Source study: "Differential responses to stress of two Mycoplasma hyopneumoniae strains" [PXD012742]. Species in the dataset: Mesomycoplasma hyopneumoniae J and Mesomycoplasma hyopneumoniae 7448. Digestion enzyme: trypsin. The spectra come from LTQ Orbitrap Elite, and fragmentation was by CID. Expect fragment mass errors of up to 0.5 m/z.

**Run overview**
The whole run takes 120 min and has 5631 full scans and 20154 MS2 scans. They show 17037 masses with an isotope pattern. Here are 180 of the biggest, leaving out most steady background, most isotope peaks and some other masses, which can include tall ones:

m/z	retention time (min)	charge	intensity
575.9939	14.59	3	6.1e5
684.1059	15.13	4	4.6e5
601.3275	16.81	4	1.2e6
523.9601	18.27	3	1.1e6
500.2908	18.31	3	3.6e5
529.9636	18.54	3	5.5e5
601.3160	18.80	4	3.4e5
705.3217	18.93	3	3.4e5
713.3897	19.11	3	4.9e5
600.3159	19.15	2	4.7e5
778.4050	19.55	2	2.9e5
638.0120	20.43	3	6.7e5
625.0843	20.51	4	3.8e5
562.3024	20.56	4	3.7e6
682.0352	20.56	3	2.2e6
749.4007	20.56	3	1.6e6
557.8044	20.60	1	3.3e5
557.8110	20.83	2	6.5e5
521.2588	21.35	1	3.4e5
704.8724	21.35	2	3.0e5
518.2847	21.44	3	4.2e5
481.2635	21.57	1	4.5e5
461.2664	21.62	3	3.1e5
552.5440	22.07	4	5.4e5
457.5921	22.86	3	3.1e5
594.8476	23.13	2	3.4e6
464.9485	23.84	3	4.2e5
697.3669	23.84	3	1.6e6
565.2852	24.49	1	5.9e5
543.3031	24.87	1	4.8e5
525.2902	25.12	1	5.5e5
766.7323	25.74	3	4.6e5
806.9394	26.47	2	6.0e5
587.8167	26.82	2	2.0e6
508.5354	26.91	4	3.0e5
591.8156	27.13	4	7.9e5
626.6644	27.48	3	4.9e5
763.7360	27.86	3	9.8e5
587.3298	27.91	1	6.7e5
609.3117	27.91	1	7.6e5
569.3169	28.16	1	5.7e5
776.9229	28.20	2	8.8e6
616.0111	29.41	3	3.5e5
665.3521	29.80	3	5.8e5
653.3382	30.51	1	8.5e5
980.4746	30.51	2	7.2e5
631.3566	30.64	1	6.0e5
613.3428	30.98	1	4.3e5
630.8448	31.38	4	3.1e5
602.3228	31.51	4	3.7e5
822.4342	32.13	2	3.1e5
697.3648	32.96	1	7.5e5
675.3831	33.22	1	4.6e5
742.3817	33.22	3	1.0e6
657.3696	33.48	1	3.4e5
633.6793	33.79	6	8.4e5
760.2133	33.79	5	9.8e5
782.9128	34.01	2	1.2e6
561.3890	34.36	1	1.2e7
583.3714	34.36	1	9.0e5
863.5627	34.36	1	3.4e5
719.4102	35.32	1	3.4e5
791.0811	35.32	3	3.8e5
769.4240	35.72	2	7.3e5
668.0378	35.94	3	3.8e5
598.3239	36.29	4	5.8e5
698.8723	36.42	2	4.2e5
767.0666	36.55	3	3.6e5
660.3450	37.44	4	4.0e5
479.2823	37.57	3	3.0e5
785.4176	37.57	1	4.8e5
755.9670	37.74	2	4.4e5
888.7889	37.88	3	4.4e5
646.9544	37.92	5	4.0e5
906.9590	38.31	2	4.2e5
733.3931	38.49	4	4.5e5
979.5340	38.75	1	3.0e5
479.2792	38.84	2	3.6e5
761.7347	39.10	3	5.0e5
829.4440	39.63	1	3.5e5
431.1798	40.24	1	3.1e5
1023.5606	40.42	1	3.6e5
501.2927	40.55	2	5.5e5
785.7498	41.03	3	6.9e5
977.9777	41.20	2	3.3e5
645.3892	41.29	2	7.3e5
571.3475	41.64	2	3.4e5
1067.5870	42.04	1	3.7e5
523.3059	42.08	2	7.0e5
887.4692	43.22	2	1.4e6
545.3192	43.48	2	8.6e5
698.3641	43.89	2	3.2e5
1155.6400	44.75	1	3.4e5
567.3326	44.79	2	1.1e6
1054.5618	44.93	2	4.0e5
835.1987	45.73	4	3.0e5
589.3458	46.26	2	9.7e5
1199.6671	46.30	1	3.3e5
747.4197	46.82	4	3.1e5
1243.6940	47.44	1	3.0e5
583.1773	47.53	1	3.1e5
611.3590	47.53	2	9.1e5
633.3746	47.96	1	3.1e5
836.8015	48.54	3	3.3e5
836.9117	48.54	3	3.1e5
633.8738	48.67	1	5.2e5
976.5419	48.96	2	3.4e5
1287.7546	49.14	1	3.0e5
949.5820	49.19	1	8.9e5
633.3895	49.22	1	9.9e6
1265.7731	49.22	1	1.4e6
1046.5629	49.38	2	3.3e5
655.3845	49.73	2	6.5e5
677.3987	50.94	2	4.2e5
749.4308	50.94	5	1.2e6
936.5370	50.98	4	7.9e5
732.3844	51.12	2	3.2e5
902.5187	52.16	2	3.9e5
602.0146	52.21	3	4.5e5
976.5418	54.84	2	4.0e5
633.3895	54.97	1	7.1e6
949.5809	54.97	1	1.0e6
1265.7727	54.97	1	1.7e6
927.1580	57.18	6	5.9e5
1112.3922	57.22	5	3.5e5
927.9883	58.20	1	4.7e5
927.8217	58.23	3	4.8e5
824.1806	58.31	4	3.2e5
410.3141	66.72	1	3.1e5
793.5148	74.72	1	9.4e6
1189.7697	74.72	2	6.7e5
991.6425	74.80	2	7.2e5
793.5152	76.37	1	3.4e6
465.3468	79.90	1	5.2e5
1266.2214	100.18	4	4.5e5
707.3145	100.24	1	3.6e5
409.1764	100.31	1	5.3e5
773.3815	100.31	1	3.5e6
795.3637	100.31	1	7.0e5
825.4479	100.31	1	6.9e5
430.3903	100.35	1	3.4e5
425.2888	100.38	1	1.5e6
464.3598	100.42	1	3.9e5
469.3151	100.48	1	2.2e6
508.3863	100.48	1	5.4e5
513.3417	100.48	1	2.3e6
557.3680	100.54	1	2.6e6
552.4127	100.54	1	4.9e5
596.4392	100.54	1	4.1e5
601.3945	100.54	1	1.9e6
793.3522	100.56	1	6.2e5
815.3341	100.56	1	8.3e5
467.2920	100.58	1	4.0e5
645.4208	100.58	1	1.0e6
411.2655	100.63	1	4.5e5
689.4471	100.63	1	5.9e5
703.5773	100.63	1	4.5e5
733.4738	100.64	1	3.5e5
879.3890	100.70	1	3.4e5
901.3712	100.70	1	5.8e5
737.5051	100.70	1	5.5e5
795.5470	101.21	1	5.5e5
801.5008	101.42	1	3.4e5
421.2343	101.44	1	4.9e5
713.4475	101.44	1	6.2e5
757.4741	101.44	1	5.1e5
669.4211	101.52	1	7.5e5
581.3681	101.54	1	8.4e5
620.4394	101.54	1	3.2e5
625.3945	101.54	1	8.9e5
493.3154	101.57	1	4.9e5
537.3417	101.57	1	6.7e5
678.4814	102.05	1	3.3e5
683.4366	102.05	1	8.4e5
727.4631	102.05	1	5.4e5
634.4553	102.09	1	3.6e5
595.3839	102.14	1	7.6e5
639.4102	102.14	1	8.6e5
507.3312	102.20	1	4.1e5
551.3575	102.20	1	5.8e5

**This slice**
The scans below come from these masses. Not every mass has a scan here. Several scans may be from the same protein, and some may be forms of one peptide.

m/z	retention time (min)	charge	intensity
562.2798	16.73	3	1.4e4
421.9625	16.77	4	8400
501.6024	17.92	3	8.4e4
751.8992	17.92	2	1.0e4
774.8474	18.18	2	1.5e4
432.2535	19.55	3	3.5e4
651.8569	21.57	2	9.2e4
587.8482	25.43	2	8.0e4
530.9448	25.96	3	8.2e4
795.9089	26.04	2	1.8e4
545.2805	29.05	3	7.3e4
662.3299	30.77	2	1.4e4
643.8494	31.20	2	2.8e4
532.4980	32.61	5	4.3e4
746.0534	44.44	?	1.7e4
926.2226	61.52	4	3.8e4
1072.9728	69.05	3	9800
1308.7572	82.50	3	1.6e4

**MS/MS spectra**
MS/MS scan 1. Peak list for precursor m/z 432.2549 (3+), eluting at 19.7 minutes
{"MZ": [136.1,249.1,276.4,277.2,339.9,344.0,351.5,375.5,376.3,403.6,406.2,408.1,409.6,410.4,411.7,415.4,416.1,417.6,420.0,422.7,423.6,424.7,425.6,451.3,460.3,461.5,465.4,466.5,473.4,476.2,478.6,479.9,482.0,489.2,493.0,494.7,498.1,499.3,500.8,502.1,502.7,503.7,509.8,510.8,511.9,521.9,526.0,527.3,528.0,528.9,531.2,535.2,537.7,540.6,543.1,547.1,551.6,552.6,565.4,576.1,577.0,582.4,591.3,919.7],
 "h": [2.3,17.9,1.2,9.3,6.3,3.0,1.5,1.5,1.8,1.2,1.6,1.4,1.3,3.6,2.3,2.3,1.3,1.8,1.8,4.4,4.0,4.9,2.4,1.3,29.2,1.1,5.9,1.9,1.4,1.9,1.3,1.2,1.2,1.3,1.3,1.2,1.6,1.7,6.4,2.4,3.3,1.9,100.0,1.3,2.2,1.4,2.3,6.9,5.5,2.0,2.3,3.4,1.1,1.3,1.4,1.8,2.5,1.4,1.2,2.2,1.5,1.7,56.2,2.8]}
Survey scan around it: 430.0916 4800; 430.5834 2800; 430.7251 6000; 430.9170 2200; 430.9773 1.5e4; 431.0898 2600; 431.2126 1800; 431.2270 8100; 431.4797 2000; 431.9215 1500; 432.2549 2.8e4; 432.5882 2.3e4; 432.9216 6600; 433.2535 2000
Proposed peptide: IYVPSYKLSPK - 95%
Protein: Ribonucleoside-diphosphate reductase (nrdE, Q4A8E4)
Matched peaks: 919.7 is y8; 460.3 is y8(2+); 509.8 is y9(2+); 591.3 is y10(2+); 277.2 is b2; 500.8 is y9-18(2+); 249.1 is a2; 136.1 is imm Y

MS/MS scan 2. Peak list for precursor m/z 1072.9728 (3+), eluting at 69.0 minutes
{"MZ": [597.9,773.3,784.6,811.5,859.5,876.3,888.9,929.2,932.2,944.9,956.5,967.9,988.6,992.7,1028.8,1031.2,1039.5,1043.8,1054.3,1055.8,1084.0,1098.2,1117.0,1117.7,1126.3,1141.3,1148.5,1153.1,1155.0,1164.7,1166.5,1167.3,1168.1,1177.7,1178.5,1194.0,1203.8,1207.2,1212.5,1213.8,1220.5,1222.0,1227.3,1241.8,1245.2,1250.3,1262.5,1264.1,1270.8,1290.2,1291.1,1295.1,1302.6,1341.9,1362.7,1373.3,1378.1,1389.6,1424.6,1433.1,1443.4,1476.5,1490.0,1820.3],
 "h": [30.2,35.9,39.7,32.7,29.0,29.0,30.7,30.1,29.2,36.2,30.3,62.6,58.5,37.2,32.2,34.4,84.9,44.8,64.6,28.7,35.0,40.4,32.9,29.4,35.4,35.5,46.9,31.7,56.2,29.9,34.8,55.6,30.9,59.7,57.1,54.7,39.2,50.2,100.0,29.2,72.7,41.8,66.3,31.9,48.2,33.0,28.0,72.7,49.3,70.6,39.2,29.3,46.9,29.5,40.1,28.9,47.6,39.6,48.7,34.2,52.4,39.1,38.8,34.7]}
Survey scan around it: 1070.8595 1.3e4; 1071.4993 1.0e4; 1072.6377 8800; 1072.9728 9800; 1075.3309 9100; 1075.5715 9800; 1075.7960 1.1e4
Proposed peptide: not identified

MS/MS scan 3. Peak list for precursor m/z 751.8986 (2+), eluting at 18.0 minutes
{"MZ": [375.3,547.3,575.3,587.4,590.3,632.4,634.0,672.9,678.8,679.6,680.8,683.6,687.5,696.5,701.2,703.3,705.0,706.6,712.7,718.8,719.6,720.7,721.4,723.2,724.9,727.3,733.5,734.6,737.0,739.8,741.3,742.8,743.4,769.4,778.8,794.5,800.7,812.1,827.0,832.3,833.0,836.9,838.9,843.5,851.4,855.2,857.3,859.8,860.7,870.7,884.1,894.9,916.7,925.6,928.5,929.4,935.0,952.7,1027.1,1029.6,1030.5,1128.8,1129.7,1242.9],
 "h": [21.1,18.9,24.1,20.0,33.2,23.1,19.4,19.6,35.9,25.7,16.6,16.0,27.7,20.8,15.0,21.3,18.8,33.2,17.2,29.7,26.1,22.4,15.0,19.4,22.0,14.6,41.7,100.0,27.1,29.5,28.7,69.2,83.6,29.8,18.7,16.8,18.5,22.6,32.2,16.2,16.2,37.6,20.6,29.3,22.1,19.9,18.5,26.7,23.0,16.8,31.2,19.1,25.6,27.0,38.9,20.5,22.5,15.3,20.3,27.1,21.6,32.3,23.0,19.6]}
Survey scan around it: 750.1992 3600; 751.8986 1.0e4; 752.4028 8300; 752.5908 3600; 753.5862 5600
Proposed peptide: (-17.03)-QLVNHGHFLVNNK - 99%
Protein: Small ribosomal subunit protein uS4 (rpsD, Q4A7F0)
Matched peaks: 375.3 is y3; 587.4 is y5; 734.6 is y6; 928.5 is y8; 590.3 is y10(2+); 696.5 is y12(2+); 575.3 is b5; 632.4 is b6; 769.4 is b7; 916.7 is b8; 1029.6 is b9; 1128.8 is b10; 1242.9 is b11; 742.8 is p-18(2+); 929.4 is y8+i; 1030.5 is b9+i; 1129.7 is b10+i

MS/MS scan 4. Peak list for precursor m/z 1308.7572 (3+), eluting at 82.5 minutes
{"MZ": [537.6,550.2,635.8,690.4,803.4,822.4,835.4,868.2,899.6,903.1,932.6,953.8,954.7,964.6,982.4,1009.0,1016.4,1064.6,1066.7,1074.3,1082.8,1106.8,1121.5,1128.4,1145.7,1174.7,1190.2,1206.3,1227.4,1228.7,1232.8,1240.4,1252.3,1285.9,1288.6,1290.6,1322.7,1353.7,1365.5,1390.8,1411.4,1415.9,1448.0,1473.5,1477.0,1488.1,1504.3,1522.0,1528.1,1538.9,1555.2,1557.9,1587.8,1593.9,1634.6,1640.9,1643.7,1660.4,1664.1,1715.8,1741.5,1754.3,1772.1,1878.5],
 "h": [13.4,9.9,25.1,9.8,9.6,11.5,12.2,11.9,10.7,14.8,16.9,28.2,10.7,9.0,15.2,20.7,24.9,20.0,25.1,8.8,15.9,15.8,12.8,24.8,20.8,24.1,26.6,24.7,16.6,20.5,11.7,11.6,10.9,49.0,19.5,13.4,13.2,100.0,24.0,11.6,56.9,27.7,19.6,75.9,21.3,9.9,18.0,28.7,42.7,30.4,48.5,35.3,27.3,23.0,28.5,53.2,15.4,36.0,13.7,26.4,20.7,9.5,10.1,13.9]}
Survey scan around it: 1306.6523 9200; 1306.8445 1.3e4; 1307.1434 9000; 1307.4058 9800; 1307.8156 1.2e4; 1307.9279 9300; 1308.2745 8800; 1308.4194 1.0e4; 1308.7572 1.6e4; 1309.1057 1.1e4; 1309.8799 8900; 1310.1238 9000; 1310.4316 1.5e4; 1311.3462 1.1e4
Proposed peptide: no peptide assigned

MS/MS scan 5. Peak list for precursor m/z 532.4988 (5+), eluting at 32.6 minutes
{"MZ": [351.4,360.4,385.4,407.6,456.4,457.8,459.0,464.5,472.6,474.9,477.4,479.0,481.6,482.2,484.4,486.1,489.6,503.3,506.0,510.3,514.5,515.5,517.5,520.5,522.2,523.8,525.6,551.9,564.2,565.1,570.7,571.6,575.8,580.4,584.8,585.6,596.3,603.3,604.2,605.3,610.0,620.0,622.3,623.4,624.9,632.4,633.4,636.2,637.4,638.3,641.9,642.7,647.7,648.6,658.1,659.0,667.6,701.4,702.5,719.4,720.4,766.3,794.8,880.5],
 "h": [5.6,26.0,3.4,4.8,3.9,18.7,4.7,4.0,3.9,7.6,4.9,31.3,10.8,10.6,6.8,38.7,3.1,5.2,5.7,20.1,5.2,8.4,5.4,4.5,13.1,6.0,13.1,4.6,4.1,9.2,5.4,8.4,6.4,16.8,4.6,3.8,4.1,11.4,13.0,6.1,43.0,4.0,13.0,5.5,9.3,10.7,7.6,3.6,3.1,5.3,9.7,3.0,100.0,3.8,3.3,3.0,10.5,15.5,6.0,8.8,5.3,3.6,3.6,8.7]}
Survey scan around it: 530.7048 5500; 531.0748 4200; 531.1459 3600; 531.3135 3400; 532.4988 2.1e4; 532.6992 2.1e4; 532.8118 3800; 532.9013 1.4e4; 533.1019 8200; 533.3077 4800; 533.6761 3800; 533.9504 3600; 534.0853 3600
Proposed peptide: (-17.03)-QLVNHGHFLVNNKKVDIPSFQLK - 99%
Protein: Small ribosomal subunit protein uS4 (rpsD, Q4A7F0)
Matched peaks: 622.3 is y5; 719.4 is y6; 360.4 is y6(2+); 632.4 is b6; 515.5 is b9(2+); 571.6 is b15(3+); 610.0 is b16(3+); 647.7 is b17(3+); 701.4 is y6-18; 623.4 is y5+i; 702.5 is y6-18+i; 720.4 is y6+i

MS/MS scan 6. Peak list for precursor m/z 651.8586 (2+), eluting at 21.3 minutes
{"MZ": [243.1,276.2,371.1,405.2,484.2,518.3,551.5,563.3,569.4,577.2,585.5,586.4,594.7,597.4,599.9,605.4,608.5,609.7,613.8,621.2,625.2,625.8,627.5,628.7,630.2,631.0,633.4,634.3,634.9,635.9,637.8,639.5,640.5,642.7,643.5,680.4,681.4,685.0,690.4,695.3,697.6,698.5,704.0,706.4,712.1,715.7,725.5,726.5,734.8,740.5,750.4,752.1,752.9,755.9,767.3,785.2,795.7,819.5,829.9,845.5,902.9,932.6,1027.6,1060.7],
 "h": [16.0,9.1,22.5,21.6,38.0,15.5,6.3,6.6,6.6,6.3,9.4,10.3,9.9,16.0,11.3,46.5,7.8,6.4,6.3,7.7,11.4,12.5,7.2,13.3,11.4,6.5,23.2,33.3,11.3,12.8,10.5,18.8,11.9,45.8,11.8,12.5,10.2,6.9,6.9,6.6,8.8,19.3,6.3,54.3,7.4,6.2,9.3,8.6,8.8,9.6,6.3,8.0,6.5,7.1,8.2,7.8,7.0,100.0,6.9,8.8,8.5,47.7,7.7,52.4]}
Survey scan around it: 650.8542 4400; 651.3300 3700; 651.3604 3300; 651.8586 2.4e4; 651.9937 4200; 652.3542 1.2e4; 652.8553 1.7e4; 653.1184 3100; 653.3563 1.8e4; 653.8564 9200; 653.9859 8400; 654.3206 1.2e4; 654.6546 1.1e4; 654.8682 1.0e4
Proposed peptide: NQQILTSLETR - 99%
Protein: Small ribosomal subunit protein uS4 (rpsD, Q4A7F0)
Matched peaks: 276.2 is y2; 405.2 is y3; 518.3 is y4; 605.4 is y5; 706.4 is y6; 819.5 is y7; 932.6 is y8; 1060.7 is y9; 243.1 is b2; 371.1 is b3; 484.2 is b4; 597.4 is b5; 698.5 is b6; 1027.6 is b9; 680.4 is b6-18; 767.3 is b7-18; 569.4 is a5; 642.7 is p-18(2+)

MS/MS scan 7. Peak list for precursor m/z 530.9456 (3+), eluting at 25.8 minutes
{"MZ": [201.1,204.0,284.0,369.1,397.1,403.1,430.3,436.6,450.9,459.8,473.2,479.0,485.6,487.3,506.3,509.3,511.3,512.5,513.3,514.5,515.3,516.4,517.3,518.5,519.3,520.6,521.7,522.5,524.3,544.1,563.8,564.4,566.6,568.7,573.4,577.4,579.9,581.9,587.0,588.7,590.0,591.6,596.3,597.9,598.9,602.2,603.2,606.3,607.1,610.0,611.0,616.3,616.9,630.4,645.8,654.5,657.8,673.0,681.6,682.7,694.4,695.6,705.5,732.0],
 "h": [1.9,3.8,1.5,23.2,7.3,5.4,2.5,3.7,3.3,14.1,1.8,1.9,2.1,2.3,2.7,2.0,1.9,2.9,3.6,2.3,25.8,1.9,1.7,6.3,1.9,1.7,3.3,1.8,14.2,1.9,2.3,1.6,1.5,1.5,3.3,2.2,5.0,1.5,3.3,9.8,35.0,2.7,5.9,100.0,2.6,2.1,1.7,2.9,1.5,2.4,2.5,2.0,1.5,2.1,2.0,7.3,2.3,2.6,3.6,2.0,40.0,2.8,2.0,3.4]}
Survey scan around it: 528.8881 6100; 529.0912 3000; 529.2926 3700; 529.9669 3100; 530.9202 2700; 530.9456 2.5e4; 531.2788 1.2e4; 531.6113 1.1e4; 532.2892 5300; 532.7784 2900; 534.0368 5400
Proposed peptide: (-17.03)-QGDIFELTTRKDGK - 99%
Protein: Small ribosomal subunit protein uS4 (rpsD, Q4A7F0)
Matched peaks: 204.0 is y2; 459.8 is y8(2+); 524.3 is y9(2+); 597.9 is y10(2+); 654.5 is y11(2+); 397.1 is b4; 694.4 is b12(2+); 515.3 is y9-18(2+); 588.7 is y10-18(2+); 369.1 is a4

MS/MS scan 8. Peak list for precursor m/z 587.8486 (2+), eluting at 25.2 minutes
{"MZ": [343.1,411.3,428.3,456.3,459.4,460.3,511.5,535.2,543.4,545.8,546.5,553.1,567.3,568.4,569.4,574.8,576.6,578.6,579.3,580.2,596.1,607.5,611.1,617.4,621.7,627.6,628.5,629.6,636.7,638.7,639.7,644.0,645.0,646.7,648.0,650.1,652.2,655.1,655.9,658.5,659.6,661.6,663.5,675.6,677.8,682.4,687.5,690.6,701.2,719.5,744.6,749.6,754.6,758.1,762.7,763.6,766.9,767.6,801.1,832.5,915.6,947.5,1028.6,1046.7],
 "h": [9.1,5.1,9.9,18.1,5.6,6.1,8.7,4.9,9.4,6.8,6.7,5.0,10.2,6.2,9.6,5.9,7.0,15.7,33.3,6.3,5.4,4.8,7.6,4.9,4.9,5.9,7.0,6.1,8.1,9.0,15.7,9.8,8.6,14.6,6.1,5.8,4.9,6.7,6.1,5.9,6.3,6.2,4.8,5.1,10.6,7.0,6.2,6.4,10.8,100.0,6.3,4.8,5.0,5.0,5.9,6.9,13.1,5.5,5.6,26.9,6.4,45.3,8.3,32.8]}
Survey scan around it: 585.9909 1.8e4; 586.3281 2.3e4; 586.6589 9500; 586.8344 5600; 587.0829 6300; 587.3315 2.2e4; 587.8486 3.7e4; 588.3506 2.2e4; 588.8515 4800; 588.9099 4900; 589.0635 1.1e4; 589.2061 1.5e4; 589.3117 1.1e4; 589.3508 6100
Proposed peptide: KVDIPSFQLK - 98%
Protein: Small ribosomal subunit protein uS4 (rpsD, Q4A7F0)
Matched peaks: 719.5 is y6; 832.5 is y7; 947.5 is y8; 1046.7 is y9; 343.1 is b3; 456.3 is b4; 915.6 is b8; 1028.6 is b9; 428.3 is a4

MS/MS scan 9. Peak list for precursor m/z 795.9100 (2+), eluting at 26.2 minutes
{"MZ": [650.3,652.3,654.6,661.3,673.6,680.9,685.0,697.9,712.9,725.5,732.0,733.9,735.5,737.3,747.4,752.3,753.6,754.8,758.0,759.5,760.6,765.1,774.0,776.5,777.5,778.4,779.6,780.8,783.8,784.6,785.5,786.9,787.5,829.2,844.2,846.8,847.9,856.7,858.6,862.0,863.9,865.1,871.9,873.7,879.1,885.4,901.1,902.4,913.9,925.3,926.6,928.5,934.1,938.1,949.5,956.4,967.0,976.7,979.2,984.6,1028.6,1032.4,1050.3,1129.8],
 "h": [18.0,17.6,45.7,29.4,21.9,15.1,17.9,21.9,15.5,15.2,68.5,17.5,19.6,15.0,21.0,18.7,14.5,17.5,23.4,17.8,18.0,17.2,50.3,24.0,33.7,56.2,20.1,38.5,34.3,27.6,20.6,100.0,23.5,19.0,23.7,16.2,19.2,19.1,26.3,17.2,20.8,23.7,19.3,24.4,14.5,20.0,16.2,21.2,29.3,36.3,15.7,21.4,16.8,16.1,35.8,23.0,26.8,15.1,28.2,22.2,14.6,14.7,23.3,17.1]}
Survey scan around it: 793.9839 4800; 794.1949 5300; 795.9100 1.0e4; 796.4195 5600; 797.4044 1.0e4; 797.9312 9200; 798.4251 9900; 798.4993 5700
Proposed peptide: (-17.03)-QGDIFELTTRKDGK - 60%
Protein: Small ribosomal subunit protein uS4 (rpsD, Q4A7F0), if the peptide is right
Matched peaks: 654.6 is y11(2+); 786.9 is p-18(2+)

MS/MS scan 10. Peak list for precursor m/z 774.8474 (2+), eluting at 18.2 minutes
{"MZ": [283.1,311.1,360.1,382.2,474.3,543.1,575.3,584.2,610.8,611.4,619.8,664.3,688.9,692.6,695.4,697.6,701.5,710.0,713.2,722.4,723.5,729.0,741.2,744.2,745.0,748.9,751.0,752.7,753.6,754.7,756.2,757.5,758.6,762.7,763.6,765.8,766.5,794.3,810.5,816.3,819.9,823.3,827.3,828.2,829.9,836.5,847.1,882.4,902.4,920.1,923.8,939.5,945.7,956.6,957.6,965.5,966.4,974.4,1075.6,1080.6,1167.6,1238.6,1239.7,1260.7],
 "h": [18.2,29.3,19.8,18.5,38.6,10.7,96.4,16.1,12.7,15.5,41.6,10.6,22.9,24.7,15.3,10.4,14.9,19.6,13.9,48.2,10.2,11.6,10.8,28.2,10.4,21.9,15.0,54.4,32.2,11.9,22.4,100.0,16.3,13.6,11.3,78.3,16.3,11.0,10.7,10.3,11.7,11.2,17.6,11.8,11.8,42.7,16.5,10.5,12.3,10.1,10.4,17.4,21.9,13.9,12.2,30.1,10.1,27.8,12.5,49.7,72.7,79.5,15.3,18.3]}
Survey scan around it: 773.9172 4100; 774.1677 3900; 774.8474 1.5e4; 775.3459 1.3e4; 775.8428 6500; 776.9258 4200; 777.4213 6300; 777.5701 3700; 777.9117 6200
Proposed peptide: FYASDENFTNANR - 99%
Protein: DUF31 domain-containing protein (MHP7448_0629, Q4A798)
Matched peaks: 360.1 is y3; 474.3 is y4; 575.3 is y5; 722.4 is y6; 836.5 is y7; 965.5 is y8; 1080.6 is y9; 1167.6 is y10; 1238.6 is y11; 619.8 is y11(2+); 701.5 is y12(2+); 311.1 is b2; 382.2 is b3; 584.2 is b5; 713.2 is b6; 827.3 is b7; 974.4 is b8; 1075.6 is b9; 1260.7 is b11; 695.4 is b6-18; 283.1 is a2; 765.8 is p-18(2+); 723.5 is y6+i; 828.2 is b7+i; 966.4 is y8+i; 1239.7 is y11+i

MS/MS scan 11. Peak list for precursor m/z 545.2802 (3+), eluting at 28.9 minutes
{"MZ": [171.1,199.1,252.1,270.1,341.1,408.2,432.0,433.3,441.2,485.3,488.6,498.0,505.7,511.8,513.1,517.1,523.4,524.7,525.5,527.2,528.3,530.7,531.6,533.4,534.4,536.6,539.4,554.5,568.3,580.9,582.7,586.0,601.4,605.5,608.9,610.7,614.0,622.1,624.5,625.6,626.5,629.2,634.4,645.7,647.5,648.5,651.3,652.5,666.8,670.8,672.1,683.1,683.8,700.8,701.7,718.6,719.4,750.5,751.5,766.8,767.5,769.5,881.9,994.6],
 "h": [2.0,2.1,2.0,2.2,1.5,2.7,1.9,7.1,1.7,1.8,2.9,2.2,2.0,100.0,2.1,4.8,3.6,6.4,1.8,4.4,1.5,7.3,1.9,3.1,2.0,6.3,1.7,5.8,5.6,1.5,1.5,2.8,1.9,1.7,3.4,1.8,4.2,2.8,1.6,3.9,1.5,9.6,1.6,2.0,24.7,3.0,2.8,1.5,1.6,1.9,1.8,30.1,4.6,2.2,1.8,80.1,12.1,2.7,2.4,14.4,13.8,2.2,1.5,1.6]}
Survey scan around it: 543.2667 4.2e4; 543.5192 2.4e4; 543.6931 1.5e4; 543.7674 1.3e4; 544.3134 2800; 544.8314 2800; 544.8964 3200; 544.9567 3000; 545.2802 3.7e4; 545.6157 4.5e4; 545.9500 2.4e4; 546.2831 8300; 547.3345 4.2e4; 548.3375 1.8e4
Proposed peptide: TPAAWLEVDKDNFK - 99%
Protein: Small ribosomal subunit protein uS4 (rpsD, Q4A7F0)
Matched peaks: 408.2 is y3; 523.4 is y4; 651.3 is y5; 433.3 is y7(2+); 498.0 is y8(2+); 554.5 is y9(2+); 647.5 is y10(2+); 683.1 is y11(2+); 718.6 is y12(2+); 511.8 is y13(3+); 199.1 is b2; 270.1 is b3; 527.2 is b5; 769.5 is b7; 614.0 is b11(2+); 252.1 is b3-18; 766.8 is y13(2+) or y6; 528.3 is b5+i; 652.5 is y5+i

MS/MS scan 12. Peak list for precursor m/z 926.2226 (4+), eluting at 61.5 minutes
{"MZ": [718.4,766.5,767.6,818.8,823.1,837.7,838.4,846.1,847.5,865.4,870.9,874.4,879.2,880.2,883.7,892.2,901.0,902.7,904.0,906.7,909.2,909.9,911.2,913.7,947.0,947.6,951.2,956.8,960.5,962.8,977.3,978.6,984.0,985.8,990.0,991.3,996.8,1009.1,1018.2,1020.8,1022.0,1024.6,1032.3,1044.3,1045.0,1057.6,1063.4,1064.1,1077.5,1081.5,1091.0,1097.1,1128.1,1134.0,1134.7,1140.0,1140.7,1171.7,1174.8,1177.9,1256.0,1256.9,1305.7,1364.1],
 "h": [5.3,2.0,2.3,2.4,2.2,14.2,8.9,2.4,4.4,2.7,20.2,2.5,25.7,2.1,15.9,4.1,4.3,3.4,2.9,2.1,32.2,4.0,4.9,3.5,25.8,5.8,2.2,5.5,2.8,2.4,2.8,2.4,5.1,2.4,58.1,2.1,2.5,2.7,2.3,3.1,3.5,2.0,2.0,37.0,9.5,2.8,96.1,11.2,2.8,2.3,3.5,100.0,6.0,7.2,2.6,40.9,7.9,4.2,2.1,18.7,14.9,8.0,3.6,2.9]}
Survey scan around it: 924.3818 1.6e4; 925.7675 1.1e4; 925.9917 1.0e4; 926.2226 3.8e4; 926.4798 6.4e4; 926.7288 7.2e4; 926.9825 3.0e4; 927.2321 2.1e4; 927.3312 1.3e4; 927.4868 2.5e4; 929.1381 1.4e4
Proposed peptide: ATLETGYEIDVPLFIKEGESVIVSTEDGKYVSRG - 90%
Protein: Elongation factor P (efp, Q4A7U4)
Matched peaks: 766.5 is y7; 1256.0 is y23(2+); 837.7 is y23(3+); 870.9 is y24(3+); 909.2 is y25(3+); 1044.3 is y28(3+); 1063.4 is y29(3+); 1140.0 is y31(3+); 865.4 is b8; 1097.1 is b20(2+); 1045.0 is b19-17(2+) or b19-18(2+)

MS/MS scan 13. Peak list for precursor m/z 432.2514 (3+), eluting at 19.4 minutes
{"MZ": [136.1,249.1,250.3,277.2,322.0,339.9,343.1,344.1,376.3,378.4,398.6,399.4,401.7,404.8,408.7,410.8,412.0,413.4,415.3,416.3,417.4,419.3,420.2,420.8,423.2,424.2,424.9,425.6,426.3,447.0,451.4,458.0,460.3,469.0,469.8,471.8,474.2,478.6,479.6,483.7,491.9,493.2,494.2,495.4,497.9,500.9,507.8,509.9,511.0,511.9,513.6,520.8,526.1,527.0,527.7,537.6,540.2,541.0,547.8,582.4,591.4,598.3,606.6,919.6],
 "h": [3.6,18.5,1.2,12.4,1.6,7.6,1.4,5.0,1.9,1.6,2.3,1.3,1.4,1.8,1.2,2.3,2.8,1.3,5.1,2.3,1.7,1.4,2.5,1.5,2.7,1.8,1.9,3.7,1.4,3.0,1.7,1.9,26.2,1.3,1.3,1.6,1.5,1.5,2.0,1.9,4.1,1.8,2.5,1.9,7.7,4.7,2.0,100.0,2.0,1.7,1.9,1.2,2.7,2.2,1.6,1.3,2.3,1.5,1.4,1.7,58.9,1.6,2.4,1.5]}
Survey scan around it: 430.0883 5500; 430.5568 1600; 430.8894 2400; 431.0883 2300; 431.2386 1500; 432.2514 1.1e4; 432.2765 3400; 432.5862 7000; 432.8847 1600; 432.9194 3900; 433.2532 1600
Same precursor as scan 1 and at about the same time. The peaks in common include that scan's b2, y8(2+), y9(2+) and y10(2+).
Proposed peptide: IYVPSYKLSPK - 98%
Protein: Ribonucleoside-diphosphate reductase (nrdE, Q4A8E4)
Matched peaks: 412.0 is y7(2+); 460.3 is y8(2+); 509.9 is y9(2+); 591.4 is y10(2+); 277.2 is b2; 500.9 is y9-18(2+); 249.1 is a2; 136.1 is imm Y

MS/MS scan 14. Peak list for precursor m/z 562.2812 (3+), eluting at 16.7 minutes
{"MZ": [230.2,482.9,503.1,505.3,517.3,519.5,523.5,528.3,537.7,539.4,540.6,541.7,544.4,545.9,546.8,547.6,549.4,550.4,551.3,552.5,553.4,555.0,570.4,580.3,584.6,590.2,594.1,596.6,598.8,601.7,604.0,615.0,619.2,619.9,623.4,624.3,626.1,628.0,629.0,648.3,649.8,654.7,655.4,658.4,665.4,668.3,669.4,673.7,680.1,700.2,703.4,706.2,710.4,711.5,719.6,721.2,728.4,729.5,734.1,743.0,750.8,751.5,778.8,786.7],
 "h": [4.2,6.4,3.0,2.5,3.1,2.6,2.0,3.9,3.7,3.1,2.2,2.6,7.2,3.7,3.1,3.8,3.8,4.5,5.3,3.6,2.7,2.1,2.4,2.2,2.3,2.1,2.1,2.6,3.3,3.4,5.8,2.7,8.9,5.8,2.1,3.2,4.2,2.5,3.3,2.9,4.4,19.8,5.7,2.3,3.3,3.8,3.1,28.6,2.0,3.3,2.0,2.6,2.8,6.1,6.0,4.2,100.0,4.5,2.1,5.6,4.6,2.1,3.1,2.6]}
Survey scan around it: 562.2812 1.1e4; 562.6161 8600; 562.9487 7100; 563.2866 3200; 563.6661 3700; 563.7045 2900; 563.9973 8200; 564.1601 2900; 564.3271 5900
Proposed peptide: TKFASGEYFDKYTK - 99%
Protein: Ribonucleoside-diphosphate reductase (nrdE, Q4A8E4)
Matched peaks: 539.4 is y4; 619.2 is y10(2+); 728.4 is y12(2+); 654.7 is y11(2+) or y5

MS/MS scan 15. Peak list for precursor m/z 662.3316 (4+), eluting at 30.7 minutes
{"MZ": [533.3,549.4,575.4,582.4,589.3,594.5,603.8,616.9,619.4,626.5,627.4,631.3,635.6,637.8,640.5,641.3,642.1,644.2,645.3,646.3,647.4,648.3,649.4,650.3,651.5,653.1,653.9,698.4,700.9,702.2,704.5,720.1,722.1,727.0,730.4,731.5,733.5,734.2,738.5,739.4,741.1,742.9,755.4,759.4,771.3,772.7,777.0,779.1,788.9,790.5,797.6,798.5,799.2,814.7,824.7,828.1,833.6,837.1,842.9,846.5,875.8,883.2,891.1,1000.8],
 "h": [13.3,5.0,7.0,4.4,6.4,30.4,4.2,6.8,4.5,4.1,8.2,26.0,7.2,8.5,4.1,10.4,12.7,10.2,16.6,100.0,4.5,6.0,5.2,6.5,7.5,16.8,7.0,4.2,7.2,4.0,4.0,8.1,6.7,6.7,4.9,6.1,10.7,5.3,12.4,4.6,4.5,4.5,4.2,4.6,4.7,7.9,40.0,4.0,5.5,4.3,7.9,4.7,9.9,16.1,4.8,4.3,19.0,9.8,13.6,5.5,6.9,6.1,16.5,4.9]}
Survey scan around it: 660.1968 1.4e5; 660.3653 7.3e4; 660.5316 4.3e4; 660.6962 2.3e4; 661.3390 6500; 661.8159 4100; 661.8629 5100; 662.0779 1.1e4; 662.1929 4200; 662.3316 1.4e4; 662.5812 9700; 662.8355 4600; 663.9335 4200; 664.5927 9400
Proposed peptide: M(+15.99)GLDLNFDKNQEKSYLSLNANSK selected as M+1 - 75%; M(+15.99)GLDLN(+0.98)FDKNQEKSYLSLNANSK - 5%
Protein: Ribonucleoside-diphosphate reductase (nrdE, Q4A8E4), if the peptide is right
Matched peaks (best match): 533.3 is y5; 646.3 is y6; 733.5 is y7; 846.5 is y8; 738.5 is y19(3+); 777.0 is y20(3+); 814.7 is y21(3+); 833.6 is y22(3+); 637.8 is b11-18(2+); 647.4 is y6+i

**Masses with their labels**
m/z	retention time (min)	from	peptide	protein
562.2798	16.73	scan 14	TKFASGEYFDKYTK	nrdE
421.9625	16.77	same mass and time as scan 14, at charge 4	TKFASGEYFDKYTK	nrdE
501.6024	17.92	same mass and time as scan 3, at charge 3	(-17.03)-QLVNHGHFLVNNK	rpsD
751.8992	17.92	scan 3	(-17.03)-QLVNHGHFLVNNK	rpsD
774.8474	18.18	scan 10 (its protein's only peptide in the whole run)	FYASDENFTNANR	DUF31 domain-containing protein (Q4A798) (rests on one peptide)
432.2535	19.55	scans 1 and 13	IYVPSYKLSPK	nrdE
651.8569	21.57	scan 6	NQQILTSLETR	rpsD
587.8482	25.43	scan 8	KVDIPSFQLK	rpsD
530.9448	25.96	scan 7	(-17.03)-QGDIFELTTRKDGK	rpsD
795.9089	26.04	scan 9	(-17.03)-QGDIFELTTRKDGK (uncertain)	rpsD, if the peptide is right
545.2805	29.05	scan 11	TPAAWLEVDKDNFK	rpsD
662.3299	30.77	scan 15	M(+15.99)GLDLNFDKNQEKSYLSLNANSK selected as M+1 (uncertain)	nrdE, if the peptide is right
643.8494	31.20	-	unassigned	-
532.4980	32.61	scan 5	(-17.03)-QLVNHGHFLVNNKKVDIPSFQLK	rpsD
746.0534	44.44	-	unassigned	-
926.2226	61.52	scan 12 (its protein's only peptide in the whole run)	ATLETGYEIDVPLFIKEGESVIVSTEDGKYVSRG	efp (rests on one peptide)
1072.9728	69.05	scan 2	unassigned	-
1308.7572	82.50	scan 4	unassigned	-

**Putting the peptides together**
- Scans 1, 13 and 14: 2 peptides of Ribonucleoside-diphosphate reductase (nrdE, Q4A8E4). These scans cover residues 527-540 and 624-634 of its 720 residues. Scan 15 may belong here too.
- Scans 3, 5, 6, 7, 8 and 11: 6 peptides of Small ribosomal subunit protein uS4 (rpsD, Q4A7F0). These scans cover residues 114-150 and 154-178 of its 205 residues. Scan 9 may belong here too.